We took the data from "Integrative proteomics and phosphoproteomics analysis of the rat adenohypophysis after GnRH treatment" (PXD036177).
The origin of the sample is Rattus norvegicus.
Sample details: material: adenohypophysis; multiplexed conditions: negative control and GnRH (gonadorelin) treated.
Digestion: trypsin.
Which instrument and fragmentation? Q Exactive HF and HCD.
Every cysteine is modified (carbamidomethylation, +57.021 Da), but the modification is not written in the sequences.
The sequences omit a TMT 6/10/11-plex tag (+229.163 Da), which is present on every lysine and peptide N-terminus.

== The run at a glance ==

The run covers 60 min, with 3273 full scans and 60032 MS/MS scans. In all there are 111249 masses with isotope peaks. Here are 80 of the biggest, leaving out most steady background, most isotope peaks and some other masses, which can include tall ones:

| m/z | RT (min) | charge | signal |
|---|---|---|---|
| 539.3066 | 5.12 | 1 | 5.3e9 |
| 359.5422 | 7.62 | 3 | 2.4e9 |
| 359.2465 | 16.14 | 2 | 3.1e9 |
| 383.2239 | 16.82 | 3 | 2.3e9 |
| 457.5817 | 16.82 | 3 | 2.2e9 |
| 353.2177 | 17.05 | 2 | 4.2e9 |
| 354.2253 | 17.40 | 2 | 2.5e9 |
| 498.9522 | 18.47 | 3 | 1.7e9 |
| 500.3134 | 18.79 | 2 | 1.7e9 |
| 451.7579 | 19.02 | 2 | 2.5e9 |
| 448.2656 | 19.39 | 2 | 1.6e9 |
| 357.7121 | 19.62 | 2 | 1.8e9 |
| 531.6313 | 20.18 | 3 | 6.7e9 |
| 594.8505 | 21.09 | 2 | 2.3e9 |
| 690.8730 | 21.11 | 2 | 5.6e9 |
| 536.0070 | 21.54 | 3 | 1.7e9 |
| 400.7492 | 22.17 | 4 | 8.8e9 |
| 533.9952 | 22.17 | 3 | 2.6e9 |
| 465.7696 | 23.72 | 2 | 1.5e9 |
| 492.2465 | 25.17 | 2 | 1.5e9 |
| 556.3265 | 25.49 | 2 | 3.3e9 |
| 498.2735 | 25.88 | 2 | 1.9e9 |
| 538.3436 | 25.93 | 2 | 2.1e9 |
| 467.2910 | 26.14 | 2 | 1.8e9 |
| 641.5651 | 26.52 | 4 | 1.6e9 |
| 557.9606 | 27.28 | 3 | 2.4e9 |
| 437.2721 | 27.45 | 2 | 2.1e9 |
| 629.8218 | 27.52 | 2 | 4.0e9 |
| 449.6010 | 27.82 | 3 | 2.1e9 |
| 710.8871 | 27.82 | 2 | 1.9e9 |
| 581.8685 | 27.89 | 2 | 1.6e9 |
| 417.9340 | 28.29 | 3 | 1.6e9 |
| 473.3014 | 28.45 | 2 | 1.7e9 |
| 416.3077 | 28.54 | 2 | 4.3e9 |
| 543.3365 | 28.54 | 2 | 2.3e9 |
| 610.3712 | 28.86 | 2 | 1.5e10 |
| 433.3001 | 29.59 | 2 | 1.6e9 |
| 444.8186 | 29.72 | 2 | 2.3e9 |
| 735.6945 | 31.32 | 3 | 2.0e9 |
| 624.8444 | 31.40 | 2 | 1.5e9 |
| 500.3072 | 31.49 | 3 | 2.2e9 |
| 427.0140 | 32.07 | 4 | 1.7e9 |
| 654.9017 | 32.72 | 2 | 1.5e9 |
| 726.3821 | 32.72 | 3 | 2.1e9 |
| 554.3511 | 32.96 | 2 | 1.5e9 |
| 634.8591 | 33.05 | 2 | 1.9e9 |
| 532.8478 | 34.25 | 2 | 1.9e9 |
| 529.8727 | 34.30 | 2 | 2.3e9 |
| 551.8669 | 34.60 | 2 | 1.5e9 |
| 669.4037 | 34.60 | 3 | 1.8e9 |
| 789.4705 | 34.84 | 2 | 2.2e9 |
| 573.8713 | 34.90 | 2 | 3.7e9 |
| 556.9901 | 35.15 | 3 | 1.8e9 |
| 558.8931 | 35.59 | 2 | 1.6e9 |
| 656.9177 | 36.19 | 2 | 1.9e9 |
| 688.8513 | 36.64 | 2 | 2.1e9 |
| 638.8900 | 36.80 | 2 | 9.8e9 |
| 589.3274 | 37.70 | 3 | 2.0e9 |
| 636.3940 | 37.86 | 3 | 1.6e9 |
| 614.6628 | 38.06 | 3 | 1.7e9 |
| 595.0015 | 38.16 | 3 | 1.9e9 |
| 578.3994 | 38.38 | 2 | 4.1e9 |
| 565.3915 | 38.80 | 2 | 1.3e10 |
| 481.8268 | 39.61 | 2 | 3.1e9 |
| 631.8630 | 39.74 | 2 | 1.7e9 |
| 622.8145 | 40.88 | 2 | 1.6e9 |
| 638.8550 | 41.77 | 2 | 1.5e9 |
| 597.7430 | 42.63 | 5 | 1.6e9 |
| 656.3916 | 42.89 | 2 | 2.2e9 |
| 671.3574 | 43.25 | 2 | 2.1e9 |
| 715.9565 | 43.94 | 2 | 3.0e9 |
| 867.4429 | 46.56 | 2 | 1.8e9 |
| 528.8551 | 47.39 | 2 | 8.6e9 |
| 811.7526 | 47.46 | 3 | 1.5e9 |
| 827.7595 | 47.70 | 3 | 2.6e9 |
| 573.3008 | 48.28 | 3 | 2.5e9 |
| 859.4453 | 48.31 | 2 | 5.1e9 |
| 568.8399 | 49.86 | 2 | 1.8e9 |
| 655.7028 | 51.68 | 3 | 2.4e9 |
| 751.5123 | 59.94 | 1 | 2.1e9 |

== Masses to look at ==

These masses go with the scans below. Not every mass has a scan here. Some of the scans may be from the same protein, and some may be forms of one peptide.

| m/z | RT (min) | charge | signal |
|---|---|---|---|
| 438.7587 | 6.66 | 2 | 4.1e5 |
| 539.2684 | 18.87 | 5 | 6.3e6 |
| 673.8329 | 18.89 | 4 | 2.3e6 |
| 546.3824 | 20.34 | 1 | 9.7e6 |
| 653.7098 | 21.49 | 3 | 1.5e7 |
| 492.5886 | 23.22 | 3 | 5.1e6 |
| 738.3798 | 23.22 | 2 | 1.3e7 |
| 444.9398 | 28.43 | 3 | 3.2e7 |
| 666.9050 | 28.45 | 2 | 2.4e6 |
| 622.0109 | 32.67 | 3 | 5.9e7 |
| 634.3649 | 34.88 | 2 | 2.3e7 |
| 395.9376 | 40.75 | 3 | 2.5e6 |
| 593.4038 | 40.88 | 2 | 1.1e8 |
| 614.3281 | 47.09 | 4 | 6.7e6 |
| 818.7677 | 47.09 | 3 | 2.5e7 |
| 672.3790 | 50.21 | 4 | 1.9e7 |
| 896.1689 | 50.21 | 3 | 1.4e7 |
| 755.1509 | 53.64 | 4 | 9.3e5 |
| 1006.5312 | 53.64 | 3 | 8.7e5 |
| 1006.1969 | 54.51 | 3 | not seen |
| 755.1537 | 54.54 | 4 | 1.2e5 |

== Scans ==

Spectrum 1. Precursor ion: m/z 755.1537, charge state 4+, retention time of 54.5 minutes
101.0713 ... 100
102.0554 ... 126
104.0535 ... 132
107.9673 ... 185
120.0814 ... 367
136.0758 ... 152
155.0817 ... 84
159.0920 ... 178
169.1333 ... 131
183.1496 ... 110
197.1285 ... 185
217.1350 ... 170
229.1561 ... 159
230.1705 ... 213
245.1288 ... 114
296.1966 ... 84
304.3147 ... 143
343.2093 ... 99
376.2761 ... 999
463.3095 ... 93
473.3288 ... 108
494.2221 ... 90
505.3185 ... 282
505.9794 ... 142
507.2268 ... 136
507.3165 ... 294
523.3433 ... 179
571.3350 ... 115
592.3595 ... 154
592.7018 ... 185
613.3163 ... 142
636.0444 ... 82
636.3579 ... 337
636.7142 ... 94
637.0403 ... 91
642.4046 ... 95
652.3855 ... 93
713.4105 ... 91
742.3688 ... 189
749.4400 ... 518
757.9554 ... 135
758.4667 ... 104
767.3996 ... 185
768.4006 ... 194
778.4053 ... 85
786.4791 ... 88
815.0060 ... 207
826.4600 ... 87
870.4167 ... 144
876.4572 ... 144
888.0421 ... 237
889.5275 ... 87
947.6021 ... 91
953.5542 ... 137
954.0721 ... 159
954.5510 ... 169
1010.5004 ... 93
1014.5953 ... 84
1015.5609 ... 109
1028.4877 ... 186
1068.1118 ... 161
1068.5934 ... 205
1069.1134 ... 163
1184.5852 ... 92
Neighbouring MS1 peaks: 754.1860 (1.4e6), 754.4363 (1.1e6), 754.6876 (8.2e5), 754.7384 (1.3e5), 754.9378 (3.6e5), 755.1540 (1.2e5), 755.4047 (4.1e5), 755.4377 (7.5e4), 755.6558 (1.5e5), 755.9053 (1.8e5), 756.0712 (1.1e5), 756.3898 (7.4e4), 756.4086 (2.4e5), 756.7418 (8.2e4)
Top hit: GYYEQTGVGPLPVVLFNGM[+15.9949]PFEK at M+1
Est. probability: 45%
Also possible: GYYEQTGVGPLPVVLFN[+0.9840]GM[+15.9949]PFEK [25%]; GYYEQTGVGP[+15.9949]LPVVLFNGMPFEK at M+1 [10%]; GYYEQTGVGPLP[+15.9949]VVLFNGMPFEK at M+1 [10%]
Source protein: UDP-glucose:glycoprotein glucosyltransferase 1 (Uggt1, Q9JLA3)
Peak labels (best match): 376.2761: y1+, 505.3185: y2+, 652.3855: y3+, 749.4400: y4+, 613.3163: b3+, 742.3688: b4+, 870.4167: b5+, 1028.4877: b7+, 1184.5852: b9+, 296.1966: int. PVV, 101.0713: immonium Q, 102.0554: immonium E, 104.0535: immonium M, 120.0814: immonium F, 136.0758: immonium Y, 230.1705: whole tag

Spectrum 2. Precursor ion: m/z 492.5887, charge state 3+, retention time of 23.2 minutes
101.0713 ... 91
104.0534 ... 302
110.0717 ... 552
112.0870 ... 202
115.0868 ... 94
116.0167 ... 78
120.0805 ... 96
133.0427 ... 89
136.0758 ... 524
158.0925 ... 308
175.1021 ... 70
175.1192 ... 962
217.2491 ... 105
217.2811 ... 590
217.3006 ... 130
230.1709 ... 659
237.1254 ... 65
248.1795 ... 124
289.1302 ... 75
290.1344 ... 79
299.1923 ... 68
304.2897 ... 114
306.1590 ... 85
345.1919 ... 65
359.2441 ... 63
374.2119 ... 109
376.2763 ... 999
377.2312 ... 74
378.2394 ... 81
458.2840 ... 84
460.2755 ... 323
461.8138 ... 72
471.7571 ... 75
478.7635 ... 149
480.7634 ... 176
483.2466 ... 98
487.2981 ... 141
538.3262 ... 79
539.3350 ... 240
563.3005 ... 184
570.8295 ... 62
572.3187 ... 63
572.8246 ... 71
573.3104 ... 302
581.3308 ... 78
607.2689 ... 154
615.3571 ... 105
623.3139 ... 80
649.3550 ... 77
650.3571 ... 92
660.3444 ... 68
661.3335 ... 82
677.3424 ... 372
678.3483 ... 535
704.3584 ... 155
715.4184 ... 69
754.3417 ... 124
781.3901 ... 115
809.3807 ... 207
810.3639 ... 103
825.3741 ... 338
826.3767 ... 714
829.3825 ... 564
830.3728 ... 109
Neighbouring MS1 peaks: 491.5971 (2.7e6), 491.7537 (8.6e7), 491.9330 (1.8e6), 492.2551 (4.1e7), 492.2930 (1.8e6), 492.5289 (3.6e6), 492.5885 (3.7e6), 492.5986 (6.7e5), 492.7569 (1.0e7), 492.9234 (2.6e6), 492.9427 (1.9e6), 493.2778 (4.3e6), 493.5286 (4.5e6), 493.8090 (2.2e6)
Top hit: DLDCQQLQAR
Est. probability: 99%
Source protein: Early endosome antigen 1 (Eea1, A0A8I6AIN6)
Peak labels: 175.1192: y1+, 374.2119: y3+, 487.2981: y4+, 615.3571: y5+, 345.1919: b1+, 458.2840: b2+, 573.3104: b3+, 158.0925: y1-NH3+, 101.0713: immonium Q, 112.0870: immonium R-NH3, 133.0427: immonium C(cam), 230.1709: whole tag

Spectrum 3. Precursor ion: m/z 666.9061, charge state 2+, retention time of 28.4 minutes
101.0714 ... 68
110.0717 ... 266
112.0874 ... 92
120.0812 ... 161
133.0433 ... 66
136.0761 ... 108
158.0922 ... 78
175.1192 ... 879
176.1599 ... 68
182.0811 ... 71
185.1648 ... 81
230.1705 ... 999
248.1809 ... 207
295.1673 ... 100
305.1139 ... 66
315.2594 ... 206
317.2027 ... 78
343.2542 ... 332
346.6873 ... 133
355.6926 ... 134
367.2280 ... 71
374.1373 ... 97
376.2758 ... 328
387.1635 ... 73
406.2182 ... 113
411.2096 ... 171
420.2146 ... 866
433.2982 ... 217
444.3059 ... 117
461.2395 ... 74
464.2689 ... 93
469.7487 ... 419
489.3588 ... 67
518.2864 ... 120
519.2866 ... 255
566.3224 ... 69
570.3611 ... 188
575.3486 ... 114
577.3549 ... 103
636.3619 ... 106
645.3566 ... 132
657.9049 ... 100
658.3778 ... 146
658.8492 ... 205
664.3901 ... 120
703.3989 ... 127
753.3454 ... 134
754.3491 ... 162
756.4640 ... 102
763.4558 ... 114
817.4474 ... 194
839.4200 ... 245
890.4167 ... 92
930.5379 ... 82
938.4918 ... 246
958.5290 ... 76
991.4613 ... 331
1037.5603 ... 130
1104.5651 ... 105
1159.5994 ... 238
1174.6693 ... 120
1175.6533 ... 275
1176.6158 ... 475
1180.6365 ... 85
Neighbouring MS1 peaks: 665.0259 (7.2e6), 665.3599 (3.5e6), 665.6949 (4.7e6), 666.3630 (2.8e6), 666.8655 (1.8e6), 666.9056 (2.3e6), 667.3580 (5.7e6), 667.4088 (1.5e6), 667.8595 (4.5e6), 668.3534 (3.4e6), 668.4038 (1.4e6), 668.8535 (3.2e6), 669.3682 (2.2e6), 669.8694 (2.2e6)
Top hit: SFLSVHGK
Est. probability: 99%
Source protein: UDP-glucose:glycoprotein glucosyltransferase 1 (Uggt1, Q9JLA3)
Peak labels: 376.2758: y1+, 433.2982: y2+, 570.3611: y3+, 756.4640: y5+, 317.2027: b1+, 464.2689: b2+, 577.3549: b3+, 664.3901: b4+, 763.4558: b5+, 657.9049: precursor-H2O++, 110.0717: immonium H, 120.0812: immonium F, 230.1705: whole tag

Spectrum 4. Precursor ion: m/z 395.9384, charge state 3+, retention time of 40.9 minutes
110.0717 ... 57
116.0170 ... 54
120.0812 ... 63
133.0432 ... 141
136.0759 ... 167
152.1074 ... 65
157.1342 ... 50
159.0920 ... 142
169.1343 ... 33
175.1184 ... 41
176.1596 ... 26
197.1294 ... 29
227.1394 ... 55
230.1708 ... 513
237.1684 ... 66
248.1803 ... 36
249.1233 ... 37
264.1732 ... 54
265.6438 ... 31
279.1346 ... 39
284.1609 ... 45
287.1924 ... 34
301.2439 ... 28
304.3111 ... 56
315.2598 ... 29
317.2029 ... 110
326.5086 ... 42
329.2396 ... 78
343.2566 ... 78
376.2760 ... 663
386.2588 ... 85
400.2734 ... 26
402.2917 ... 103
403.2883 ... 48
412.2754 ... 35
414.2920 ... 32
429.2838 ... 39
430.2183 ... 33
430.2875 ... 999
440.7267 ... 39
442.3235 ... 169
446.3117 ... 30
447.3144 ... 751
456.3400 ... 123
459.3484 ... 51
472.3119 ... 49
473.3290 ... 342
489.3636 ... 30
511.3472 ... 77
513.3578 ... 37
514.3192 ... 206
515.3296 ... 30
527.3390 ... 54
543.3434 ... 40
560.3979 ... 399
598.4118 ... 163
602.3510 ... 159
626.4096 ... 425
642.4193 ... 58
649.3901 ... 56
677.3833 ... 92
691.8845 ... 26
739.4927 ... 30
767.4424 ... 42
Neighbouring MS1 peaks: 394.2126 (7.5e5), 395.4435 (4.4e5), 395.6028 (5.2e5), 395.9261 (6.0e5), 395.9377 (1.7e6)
Top hit: SIPVLAK
Est. probability: 98%
Source protein: Ubiquitin-conjugating enzyme E2 variant 2 (Ube2v2, Q7M767)
Peak labels: 376.2760: y1+, 447.3144: y2+, 560.3979: y3+, 317.2029: b1+, 430.2875: b2+, 527.3390: b3+, 626.4096: b4+, 739.4927: b5+, 412.2754: b2-H2O+, 402.2917: a2+, 598.4118: a4+, 169.1343: int. PV-CO, 197.1294: int. PV, 230.1708: whole tag

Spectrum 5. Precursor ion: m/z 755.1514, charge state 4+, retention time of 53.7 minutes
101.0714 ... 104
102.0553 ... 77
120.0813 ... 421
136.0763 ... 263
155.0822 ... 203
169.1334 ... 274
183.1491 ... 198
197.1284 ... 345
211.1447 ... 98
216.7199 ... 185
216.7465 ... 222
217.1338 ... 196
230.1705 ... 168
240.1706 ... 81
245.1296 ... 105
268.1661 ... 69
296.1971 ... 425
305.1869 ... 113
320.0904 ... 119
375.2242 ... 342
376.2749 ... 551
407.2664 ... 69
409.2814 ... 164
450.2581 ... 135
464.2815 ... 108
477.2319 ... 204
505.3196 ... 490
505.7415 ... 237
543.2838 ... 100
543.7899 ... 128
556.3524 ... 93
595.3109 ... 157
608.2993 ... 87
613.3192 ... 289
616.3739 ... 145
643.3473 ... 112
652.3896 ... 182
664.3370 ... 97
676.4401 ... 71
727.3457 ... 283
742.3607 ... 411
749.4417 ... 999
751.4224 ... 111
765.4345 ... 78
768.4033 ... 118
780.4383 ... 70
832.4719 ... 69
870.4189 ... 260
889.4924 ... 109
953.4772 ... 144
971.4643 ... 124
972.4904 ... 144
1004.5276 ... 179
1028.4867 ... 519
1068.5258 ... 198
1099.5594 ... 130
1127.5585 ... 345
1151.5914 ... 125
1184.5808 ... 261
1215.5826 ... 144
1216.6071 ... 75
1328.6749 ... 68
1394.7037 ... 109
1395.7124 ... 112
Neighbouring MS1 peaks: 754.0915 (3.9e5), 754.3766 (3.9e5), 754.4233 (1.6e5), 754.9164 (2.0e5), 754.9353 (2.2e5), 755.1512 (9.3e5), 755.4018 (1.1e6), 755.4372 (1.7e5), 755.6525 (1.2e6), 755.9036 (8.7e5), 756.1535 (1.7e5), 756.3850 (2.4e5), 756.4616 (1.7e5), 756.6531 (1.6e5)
Top hit: GYYEQTGVGPLPVVLFN[+0.9840]GM[+15.9949]PFEK
Est. probability: 98%
Source protein: UDP-glucose:glycoprotein glucosyltransferase 1 (Uggt1, Q9JLA3)
Peak labels: 376.2749: y1+, 505.3196: y2+, 652.3896: y3+, 749.4417: y4+, 375.2242: y4++, 1068.5258: y7+, 1215.5826: y8+, 608.2993: y8++, 1328.6749: y9+, 450.2581: b2+, 613.3192: b3+, 742.3607: b4+, 870.4189: b5+, 971.4643: b6+, 1028.4867: b7+, 1127.5585: b8+, 1184.5808: b9+, 1394.7037: b11+, 832.4719: y5-CH4SO+, 889.4924: y6-CH4SO+, 1004.5276: y7-CH4SO+, 1151.5914: y8-CH4SO+, 595.3109: b3-H2O+, 1099.5594: a8+, 155.0822: int. GP, 169.1334: int. PV-CO, 183.1491: int. PL-CO, 197.1284: int. PV, 211.1447: int. PL, 217.1338: int. PF-CO, 245.1296: int. PF, 268.1661: int. GPL, 296.1971: int. PVV, 320.0904: int. N[+0.9840]GM[+15.9949], 407.2664: int. PLPV, 409.2814: int. LPVV, 556.3524: int. PVVLF, 101.0714: immonium Q, 102.0553: immonium E, 120.0813: immonium F, 136.0763: immonium Y, 230.1705: whole tag, 1395.7124: b11+ 13C

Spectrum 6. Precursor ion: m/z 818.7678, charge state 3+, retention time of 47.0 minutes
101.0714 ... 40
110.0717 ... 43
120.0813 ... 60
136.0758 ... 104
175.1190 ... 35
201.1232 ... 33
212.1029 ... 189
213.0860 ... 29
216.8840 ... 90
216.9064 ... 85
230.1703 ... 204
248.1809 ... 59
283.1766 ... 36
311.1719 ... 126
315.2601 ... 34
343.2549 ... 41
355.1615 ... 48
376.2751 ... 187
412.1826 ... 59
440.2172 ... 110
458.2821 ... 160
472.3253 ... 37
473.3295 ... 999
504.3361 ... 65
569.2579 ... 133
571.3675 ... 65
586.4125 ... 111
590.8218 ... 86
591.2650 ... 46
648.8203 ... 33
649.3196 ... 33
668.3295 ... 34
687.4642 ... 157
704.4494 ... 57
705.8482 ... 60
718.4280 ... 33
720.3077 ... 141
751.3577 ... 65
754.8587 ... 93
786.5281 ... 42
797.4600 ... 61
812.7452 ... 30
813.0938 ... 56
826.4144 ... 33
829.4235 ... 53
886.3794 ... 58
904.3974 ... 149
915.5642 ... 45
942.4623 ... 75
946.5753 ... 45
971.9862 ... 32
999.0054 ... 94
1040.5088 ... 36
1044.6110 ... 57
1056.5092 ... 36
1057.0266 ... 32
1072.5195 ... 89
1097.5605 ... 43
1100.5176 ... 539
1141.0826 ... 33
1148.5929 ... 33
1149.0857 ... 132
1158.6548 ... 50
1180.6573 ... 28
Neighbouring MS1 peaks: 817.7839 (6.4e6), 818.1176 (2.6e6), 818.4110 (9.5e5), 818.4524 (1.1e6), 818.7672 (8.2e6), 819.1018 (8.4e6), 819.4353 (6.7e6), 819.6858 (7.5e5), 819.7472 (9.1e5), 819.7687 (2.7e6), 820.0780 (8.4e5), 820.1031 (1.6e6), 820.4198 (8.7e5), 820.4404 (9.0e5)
Top hit: DMDEPSPVPNVEEVTLPK
Est. probability: 98%
Source protein: SWI/SNF related, matrix associated, actin dependent regulator of chromatin, subfamily c, member 2 (Smarcc2, D4A510)
Peak labels: 376.2751: y1+, 473.3295: y2+, 586.4125: y3+, 687.4642: y4+, 786.5281: y5+, 915.5642: y6+, 458.2821: y6++, 1044.6110: y7+, 591.2650: b3+, 720.3077: b4+, 904.3974: b6+, 1100.5176: b8+, 718.4280: y11-H2O++, 886.3794: b6-H2O+, 1072.5195: a8+, 813.0938: precursor-NH3+++, 201.1232: int. VT, 212.1029: int. PN, 311.1719: int. VPN, 440.2172: int. PNVE, 569.2579: int. PNVEE, 668.3295: int. PNVEEV, 230.1703: whole tag

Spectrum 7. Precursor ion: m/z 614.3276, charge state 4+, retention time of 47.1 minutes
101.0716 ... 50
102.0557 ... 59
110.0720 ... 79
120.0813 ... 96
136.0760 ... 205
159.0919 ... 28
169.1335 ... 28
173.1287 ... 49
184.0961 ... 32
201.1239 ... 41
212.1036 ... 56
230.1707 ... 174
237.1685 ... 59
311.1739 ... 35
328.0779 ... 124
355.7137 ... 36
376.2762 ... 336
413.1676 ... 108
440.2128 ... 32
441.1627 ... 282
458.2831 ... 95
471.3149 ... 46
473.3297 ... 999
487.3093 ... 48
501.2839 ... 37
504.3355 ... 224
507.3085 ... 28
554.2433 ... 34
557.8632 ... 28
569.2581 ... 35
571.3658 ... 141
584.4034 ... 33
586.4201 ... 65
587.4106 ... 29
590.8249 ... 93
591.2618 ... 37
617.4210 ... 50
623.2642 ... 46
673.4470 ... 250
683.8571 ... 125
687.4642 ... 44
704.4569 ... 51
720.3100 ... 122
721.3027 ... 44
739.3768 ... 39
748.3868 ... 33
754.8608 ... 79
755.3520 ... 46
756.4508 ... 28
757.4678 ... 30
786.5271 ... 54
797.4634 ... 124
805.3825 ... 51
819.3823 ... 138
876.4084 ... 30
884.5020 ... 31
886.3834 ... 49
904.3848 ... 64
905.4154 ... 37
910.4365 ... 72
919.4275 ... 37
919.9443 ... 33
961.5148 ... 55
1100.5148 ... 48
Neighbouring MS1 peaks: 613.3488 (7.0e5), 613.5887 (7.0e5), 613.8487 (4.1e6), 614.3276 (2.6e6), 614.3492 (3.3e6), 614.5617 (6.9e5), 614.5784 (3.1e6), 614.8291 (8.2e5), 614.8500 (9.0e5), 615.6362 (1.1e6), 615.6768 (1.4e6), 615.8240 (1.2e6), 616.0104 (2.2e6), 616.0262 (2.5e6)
Same neutral mass as scan 6, at another charge and at about the same time. Recurring here: that scan's b6+, b8+, y1+, y2+, y3+, y4+, y5+ and y6++.
Top hit: DMDEPSPVPNVEEVTLPK
Est. probability: 99%
Source protein: SWI/SNF related, matrix associated, actin dependent regulator of chromatin, subfamily c, member 2 (Smarcc2, D4A510)
Peak labels: 376.2762: y1+, 473.3297: y2+, 237.1685: y2++, 586.4201: y3+, 687.4642: y4+, 786.5271: y5+, 458.2831: y6++, 591.2618: b3+, 720.3100: b4+, 904.3848: b6+, 1100.5148: b8+, 886.3834: b6-H2O+, 311.1739: int. VPN, 440.2128: int. PNVE, 569.2581: int. PNVEE, 102.0557: immonium E, 230.1707: whole tag

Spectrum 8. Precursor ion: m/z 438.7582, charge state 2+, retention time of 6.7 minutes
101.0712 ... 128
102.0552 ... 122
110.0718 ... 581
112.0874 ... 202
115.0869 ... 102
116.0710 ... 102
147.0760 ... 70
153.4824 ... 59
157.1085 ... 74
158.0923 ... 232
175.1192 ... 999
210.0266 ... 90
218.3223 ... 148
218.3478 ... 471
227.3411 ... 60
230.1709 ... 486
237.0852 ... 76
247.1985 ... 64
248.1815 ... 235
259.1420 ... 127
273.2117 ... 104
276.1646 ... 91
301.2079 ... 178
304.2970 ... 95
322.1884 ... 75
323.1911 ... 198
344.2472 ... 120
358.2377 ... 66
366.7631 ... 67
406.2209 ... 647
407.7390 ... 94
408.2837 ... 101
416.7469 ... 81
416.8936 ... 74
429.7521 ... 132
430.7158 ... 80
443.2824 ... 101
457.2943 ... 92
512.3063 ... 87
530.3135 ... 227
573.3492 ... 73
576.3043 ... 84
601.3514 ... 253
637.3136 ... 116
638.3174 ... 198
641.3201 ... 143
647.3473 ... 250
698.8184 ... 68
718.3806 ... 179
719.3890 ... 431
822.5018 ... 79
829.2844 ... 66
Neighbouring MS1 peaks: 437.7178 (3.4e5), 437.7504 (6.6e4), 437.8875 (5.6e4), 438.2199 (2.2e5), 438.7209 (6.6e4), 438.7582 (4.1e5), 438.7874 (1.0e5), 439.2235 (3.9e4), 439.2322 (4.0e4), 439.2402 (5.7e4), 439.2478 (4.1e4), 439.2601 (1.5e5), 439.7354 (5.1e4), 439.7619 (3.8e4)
Top hit: AAASATR
Est. probability: 98%
Source protein: SWI/SNF related, matrix associated, actin dependent regulator of chromatin, subfamily c, member 2 (Smarcc2, D4A510)
Peak labels: 175.1192: y1+, 276.1646: y2+, 301.2079: b1+, 443.2824: b3+, 530.3135: b4+, 601.3514: b5+, 157.1085: y1-H2O+, 158.0923: y1-NH3+, 259.1420: y2-NH3+, 512.3063: b4-H2O+, 273.2117: a1+, 344.2472: a2+, 429.7521: precursor-H2O++, 112.0874: immonium R-NH3, 230.1709: whole tag

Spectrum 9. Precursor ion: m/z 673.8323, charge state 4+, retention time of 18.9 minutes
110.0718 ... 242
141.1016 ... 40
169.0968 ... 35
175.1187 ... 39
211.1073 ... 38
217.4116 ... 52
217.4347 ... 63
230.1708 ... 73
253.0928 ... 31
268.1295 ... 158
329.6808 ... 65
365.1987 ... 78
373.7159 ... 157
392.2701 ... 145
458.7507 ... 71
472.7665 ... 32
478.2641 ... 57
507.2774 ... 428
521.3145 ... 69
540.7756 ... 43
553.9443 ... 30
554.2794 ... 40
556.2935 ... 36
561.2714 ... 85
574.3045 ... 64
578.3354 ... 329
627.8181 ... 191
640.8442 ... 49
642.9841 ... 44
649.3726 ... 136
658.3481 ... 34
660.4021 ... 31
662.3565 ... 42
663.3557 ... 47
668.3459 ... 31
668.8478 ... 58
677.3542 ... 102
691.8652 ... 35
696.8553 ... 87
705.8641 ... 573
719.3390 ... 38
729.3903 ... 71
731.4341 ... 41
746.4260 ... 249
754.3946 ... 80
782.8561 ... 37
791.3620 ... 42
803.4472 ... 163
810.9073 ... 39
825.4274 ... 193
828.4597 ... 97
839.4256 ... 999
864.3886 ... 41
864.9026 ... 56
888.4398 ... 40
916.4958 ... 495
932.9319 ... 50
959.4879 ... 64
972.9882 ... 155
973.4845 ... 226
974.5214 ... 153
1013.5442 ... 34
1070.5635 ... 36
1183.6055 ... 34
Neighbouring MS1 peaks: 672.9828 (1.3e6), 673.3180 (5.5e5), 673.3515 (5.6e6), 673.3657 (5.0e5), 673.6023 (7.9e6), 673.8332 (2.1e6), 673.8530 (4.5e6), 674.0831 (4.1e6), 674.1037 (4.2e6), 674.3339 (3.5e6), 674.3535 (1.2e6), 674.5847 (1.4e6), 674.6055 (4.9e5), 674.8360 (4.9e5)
Top hit: HYQAVHDAGNDSGHGGEASLALTR
Est. probability: 90%
Source protein: Early endosome antigen 1 (Eea1, A0A8I6AIN6)
Peak labels: 175.1187: y1+, 660.4021: y6+, 731.4341: y7+, 974.5214: y10+, 556.2935: y11++, 864.3886: y18++, 932.9319: y19++, 658.3481: b3+, 329.6808: b3++, 729.3903: b4+, 365.1987: b4++, 828.4597: b5+, 540.7756: b7++, 719.3390: b11++, 791.3620: b13++, 782.8561: b13-NH3++, 110.0718: immonium H, 230.1708: whole tag

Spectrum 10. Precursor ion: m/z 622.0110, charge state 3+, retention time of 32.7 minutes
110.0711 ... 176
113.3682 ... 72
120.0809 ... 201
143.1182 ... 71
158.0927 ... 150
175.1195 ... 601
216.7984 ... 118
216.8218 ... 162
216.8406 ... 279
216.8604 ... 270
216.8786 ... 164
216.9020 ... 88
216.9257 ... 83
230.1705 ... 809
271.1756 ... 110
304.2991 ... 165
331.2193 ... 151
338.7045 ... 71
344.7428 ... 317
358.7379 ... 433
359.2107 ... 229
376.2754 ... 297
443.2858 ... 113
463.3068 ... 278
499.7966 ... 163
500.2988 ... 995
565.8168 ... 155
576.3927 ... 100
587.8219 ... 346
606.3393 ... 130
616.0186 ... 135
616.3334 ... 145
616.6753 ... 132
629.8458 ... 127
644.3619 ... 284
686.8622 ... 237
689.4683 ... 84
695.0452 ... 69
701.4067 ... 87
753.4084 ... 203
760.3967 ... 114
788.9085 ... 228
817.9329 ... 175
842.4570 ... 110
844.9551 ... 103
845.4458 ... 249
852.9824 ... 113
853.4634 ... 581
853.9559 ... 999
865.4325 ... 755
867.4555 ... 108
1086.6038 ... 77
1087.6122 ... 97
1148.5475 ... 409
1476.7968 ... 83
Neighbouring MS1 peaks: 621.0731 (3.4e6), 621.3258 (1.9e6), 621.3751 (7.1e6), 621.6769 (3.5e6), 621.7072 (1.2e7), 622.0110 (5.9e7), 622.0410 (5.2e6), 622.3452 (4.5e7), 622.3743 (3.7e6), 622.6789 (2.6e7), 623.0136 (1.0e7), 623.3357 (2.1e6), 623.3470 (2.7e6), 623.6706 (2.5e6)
Top hit: EKPADMQNFGLR
Est. probability: 99%
Source protein: SWI/SNF related, matrix associated, actin dependent regulator of chromatin, subfamily c, member 2 (Smarcc2, D4A510)
Peak labels: 175.1195: y1+, 606.3393: y5+, 865.4325: y7+, 1148.5475: y10+, 753.4084: y11++, 359.2107: b1+, 358.7379: b2++, 500.2988: b5++, 565.8168: b6++, 629.8458: b7++, 686.8622: b8++, 760.3967: b9++, 788.9085: b10++, 845.4458: b11++, 158.0927: y1-NH3+, 271.1756: y2-NH3+, 331.2193: a1+, 616.3334: precursor-NH3+++, 120.0809: immonium F, 230.1705: whole tag

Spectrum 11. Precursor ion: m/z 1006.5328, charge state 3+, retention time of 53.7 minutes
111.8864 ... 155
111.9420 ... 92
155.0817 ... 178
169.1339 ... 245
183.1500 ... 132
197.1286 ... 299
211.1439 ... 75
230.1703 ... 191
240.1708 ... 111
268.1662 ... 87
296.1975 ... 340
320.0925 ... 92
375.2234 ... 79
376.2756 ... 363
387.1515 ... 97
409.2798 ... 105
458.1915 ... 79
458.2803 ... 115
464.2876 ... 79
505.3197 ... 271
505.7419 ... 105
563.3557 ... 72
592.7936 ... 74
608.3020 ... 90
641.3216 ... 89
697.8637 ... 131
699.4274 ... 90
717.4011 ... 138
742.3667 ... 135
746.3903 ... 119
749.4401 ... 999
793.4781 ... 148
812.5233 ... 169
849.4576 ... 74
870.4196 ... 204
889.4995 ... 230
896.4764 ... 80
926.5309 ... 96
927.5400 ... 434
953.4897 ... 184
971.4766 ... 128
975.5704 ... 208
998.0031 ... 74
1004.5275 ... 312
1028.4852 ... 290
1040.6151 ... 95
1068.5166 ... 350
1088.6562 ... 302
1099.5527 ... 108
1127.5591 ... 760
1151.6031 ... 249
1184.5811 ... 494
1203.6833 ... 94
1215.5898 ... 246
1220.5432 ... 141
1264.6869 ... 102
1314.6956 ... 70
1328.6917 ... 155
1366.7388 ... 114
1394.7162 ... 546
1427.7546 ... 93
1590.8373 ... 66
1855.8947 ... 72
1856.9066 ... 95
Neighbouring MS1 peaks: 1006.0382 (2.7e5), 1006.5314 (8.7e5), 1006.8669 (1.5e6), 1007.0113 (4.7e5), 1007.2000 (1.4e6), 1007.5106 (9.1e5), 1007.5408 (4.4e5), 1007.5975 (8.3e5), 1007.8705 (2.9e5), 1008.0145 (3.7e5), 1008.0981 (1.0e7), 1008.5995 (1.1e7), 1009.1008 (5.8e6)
Same neutral mass as scan 5, at another charge and at about the same time. Recurring here: scan 5's y1+, y2+, y4+, y4++, y7+, y8+, y8++ and y9+.
Top hit: GYYEQTGVGPLPVVLFN[+0.9840]GM[+15.9949]PFEK
Est. probability: 99%
Source protein: UDP-glucose:glycoprotein glucosyltransferase 1 (Uggt1, Q9JLA3)
Peak labels: 376.2756: y1+, 505.3197: y2+, 749.4401: y4+, 375.2234: y4++, 896.4764: y5+, 953.4897: y6+, 1068.5166: y7+, 1215.5898: y8+, 608.3020: y8++, 1328.6917: y9+, 1427.7546: y10+, 742.3667: b4+, 870.4196: b5+, 971.4766: b6+, 1028.4852: b7+, 1127.5591: b8+, 1184.5811: b9+, 1394.7162: b11+, 1590.8373: b13+, 889.4995: y6-CH4SO+, 1004.5275: y7-CH4SO+, 1264.6869: y9-CH4SO+, 155.0817: int. GP, 169.1339: int. PV-CO, 183.1500: int. PL-CO, 197.1286: int. PV, 211.1439: int. PL, 268.1662: int. GPL, 296.1975: int. PVV, 320.0925: int. N[+0.9840]GM[+15.9949], 409.2798: int. LPVV, 230.1703: whole tag

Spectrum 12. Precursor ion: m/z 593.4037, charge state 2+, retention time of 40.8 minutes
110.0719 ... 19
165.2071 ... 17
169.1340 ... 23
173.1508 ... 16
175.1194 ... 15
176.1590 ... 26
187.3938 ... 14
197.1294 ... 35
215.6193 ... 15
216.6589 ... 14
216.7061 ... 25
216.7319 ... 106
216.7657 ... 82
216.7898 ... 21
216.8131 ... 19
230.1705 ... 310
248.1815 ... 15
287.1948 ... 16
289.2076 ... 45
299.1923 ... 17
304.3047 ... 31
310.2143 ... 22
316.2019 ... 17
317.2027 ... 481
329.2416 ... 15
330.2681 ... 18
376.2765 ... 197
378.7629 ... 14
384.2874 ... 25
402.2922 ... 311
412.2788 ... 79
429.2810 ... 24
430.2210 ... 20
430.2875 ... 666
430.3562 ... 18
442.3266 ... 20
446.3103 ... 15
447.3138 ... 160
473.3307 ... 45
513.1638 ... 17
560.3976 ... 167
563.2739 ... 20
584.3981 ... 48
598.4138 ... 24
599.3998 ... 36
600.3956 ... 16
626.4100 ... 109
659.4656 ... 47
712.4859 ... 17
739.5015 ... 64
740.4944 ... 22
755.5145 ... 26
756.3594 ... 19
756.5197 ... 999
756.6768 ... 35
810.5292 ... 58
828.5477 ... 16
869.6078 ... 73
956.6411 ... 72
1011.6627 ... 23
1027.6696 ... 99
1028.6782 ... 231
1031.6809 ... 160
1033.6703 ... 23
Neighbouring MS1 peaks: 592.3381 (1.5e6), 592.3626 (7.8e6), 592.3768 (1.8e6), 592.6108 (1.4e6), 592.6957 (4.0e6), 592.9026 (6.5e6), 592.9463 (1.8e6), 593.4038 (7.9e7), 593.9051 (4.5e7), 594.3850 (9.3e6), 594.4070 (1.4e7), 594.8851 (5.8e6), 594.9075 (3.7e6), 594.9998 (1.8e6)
Same neutral mass as scan 4, at another charge and at about the same time. Shared peaks include scan 4's b1+, b2+, b4+, y1+, y2+ and y3+.
Top hit: SIPVLAK
Est. probability: 99%
Source protein: Ubiquitin-conjugating enzyme E2 variant 2 (Ube2v2, Q7M767)
Peak labels: 376.2765: y1+, 447.3138: y2+, 560.3976: y3+, 659.4656: y4+, 756.5197: y5+, 378.7629: y5++, 869.6078: y6+, 317.2027: b1+, 430.2875: b2+, 626.4100: b4+, 810.5292: b6+, 412.2788: b2-H2O+, 289.2076: a1+, 402.2922: a2+, 598.4138: a4+, 584.3981: precursor-H2O++, 169.1340: int. PV-CO, 197.1294: int. PV, 310.2143: int. IPV, 230.1705: whole tag

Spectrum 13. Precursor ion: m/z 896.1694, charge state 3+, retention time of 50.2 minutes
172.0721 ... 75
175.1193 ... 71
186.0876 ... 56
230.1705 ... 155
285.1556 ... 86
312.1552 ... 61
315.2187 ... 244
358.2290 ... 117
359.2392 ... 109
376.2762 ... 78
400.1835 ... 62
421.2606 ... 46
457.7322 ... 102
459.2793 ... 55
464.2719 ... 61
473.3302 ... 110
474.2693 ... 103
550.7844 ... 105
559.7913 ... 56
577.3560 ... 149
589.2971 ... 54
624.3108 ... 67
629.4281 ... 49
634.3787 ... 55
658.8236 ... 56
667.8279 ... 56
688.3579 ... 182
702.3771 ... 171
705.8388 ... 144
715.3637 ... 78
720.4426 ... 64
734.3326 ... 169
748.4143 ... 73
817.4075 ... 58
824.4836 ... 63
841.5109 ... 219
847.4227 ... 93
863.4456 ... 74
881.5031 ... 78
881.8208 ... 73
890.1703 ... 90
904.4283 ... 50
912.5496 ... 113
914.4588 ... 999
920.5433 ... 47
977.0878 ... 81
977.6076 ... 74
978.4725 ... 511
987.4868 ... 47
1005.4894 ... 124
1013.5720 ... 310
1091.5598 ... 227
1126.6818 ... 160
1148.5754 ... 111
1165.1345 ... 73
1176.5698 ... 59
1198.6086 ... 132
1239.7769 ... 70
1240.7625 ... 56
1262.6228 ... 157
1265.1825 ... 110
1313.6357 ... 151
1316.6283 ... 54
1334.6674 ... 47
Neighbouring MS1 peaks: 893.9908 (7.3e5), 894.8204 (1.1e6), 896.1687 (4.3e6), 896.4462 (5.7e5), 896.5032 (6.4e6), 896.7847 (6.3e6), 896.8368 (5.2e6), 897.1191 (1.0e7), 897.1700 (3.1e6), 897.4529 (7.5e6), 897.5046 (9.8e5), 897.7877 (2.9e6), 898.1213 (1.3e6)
Top hit: QTCDLGTLESLLLTAPDRPK
Est. probability: 99%
Source protein: UDP-glucose:glycoprotein glucosyltransferase 1 (Uggt1, Q9JLA3)
Peak labels: 376.2762: y1+, 473.3302: y2+, 629.4281: y3+, 315.2187: y3++, 841.5109: y5+, 421.2606: y5++, 912.5496: y6+, 1126.6818: y8+, 1239.7769: y9+, 720.4426: y11++, 920.5433: y15++, 977.0878: y16++, 1165.1345: y19++, 358.2290: b1+, 459.2793: b2+, 734.3326: b4+, 847.4227: b5+, 904.4283: b6+, 1005.4894: b7+, 1334.6674: b10+, 824.4836: y5-NH3+, 987.4868: b7-H2O+, 1316.6283: b10-H2O+, 890.1703: precursor-H2O+++, 230.1705: whole tag

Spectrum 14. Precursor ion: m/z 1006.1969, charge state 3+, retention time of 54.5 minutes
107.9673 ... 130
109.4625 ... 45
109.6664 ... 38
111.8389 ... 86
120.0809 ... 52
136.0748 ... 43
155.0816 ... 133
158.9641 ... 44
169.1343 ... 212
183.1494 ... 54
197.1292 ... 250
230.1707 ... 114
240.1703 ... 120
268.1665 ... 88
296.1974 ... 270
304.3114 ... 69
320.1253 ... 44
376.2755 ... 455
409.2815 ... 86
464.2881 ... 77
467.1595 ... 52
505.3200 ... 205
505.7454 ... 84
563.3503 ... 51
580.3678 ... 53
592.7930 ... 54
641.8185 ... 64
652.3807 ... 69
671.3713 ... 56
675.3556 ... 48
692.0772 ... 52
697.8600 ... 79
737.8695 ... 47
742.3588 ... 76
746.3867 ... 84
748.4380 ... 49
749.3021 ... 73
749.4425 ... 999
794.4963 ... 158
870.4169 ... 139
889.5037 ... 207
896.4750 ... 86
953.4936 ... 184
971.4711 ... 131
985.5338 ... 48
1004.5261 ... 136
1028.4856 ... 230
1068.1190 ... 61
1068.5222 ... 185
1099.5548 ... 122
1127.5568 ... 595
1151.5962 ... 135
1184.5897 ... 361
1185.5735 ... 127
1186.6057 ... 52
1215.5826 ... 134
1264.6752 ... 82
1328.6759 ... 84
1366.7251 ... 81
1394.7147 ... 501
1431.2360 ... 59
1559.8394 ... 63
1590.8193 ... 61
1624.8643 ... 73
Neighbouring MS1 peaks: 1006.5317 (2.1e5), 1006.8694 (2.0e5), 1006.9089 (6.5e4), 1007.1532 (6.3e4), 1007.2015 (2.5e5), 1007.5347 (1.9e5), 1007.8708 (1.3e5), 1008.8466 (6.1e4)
Against scan 5, the neutral mass is about 1.01 Da lighter. Recurring here: scan 5's b7+, b8+, b9+, b11+, y1+, y2+, y3+ and y4+.
Top hit: GYYEQTGVGPLPVVLFNGM[+15.9949]PFEK
Est. probability: 90%
Source protein: UDP-glucose:glycoprotein glucosyltransferase 1 (Uggt1, Q9JLA3)
Peak labels: 376.2755: y1+, 505.3200: y2+, 652.3807: y3+, 749.4425: y4+, 896.4750: y5+, 953.4936: y6+, 742.3588: b4+, 870.4169: b5+, 971.4711: b6+, 1028.4856: b7+, 1127.5568: b8+, 1184.5897: b9+, 1394.7147: b11+, 1590.8193: b13+, 889.5037: y6-CH4SO+, 1099.5548: a8+, 1366.7251: a11+, 155.0816: int. GP, 169.1343: int. PV-CO, 197.1292: int. PV, 268.1665: int. GPL, 296.1974: int. PVV, 409.2815: int. LPVV, 120.0809: immonium F, 136.0748: immonium Y, 230.1707: whole tag

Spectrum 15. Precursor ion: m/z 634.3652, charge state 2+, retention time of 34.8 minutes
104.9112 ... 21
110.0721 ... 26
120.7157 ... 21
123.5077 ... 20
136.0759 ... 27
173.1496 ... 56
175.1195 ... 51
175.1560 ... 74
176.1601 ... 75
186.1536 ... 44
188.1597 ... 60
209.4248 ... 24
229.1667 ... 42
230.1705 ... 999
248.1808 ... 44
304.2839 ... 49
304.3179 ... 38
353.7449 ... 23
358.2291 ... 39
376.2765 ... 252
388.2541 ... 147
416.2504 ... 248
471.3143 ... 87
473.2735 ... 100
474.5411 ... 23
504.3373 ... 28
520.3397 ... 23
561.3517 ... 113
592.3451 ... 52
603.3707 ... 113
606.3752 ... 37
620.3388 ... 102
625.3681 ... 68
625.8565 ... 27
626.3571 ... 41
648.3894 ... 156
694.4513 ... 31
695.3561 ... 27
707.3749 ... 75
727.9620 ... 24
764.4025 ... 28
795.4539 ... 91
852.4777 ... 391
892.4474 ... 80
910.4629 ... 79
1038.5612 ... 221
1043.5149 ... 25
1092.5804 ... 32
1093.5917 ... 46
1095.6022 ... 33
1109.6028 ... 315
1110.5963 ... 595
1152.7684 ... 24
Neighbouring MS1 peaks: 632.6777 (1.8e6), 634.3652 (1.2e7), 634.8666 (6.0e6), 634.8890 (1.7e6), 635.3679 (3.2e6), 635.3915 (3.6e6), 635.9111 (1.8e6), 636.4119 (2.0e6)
Top hit: WGFSGQK
Est. probability: 99%
Source protein: UDP-glucose:glycoprotein glucosyltransferase 1 (Uggt1, Q9JLA3)
Peak labels: 376.2765: y1+, 504.3373: y2+, 561.3517: y3+, 648.3894: y4+, 795.4539: y5+, 852.4777: y6+, 416.2504: b1+, 473.2735: b2+, 620.3388: b3+, 707.3749: b4+, 764.4025: b5+, 892.4474: b6+, 388.2541: a1+, 592.3451: a3+, 625.3681: precursor-H2O++, 625.8565: precursor-NH3++, 230.1705: whole tag, 626.3571: precursor-NH3++ 13C

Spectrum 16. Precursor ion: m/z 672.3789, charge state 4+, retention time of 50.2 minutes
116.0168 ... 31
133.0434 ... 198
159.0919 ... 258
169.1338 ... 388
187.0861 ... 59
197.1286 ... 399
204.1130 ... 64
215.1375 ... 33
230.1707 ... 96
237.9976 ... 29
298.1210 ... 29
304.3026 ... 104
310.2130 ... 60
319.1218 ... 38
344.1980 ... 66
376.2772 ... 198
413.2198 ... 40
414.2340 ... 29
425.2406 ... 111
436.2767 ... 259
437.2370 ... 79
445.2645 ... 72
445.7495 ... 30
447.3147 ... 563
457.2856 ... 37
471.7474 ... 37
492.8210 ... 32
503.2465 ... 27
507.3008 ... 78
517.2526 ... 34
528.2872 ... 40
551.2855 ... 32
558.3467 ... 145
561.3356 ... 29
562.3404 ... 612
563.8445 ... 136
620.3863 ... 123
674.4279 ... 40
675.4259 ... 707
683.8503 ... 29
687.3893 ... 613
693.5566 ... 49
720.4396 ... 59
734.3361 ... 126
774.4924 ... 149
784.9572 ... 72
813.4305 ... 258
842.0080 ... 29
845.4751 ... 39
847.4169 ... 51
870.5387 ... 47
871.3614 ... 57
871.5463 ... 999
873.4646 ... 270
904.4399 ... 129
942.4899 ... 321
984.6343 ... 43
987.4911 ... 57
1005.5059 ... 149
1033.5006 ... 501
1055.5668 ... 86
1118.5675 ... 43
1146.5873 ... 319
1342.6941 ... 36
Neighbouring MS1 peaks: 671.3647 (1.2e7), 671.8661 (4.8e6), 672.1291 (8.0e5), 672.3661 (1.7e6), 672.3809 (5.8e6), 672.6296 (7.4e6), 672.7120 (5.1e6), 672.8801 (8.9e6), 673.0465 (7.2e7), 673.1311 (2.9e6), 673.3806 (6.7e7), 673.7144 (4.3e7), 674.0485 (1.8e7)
The same neutral mass as scan 13, at another charge and at about the same time. Shared peaks include scan 13's b4+, b5+, b6+, b7+, y1+ and y11++.
Top hit: QTCDLGTLESLLLTAPDRPK
Est. probability: 90%
Source protein: UDP-glucose:glycoprotein glucosyltransferase 1 (Uggt1, Q9JLA3)
Peak labels: 376.2772: y1+, 507.3008: y7++, 563.8445: y8++, 620.3863: y9++, 720.4396: y11++, 784.9572: y12++, 561.3356: y13+++, 734.3361: b4+, 847.4169: b5+, 904.4399: b6+, 1005.5059: b7+, 1118.5675: b8+, 987.4911: b7-H2O+, 133.0434: immonium C(cam), 230.1707: whole tag

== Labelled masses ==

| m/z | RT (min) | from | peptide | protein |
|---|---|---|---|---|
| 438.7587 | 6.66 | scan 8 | AAASATR | Smarcc2 |
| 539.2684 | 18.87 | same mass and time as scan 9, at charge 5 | HYQAVHDAGNDSGHGGEASLALTR | Eea1 |
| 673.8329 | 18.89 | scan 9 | HYQAVHDAGNDSGHGGEASLALTR | Eea1 |
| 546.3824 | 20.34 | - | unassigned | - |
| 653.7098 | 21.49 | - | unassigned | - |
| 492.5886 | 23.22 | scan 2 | DLDCQQLQAR | Eea1 |
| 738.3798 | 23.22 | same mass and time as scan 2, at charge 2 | DLDCQQLQAR | Eea1 |
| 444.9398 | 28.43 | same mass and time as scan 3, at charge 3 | SFLSVHGK | Uggt1 |
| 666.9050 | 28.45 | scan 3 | SFLSVHGK | Uggt1 |
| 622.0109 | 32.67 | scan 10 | EKPADMQNFGLR | Smarcc2 |
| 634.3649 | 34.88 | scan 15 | WGFSGQK | Uggt1 |
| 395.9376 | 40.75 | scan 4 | SIPVLAK | Ube2v2 |
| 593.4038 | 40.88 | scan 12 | SIPVLAK | Ube2v2 |
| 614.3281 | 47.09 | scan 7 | DMDEPSPVPNVEEVTLPK | Smarcc2 |
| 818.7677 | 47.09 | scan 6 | DMDEPSPVPNVEEVTLPK | Smarcc2 |
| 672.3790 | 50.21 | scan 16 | QTCDLGTLESLLLTAPDRPK | Uggt1 |
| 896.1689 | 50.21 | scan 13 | QTCDLGTLESLLLTAPDRPK | Uggt1 |
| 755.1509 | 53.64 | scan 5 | GYYEQTGVGPLPVVLFN[+0.9840]GM[+15.9949]PFEK | Uggt1 |
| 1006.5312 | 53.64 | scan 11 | GYYEQTGVGPLPVVLFN[+0.9840]GM[+15.9949]PFEK | Uggt1 |
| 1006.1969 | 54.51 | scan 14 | GYYEQTGVGPLPVVLFNGM[+15.9949]PFEK | Uggt1 |
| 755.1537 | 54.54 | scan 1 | GYYEQTGVGPLPVVLFNGM[+15.9949]PFEK at M+1 (modification uncertain) | Uggt1 |

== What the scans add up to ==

- Scans 1, 3, 5, 11, 13, 14, 15 and 16: 4 peptides of UDP-glucose:glycoprotein glucosyltransferase 1 (Uggt1, Q9JLA3). These scans cover residues 149-176, 621-643 and 1238-1244 of its 1551 residues.
- Scans 2 and 9: 2 peptides of Early endosome antigen 1 (Eea1, A0A8I6AIN6). These scans cover residues 206-229 and 490-499 of its 1558 residues.
- Scans 6, 7, 8 and 10: 3 peptides of SWI/SNF related, matrix associated, actin dependent regulator of chromatin, subfamily c, member 2 (Smarcc2, D4A510). These scans cover residues 342-359, 598-609 and 624-630 of its 1247 residues.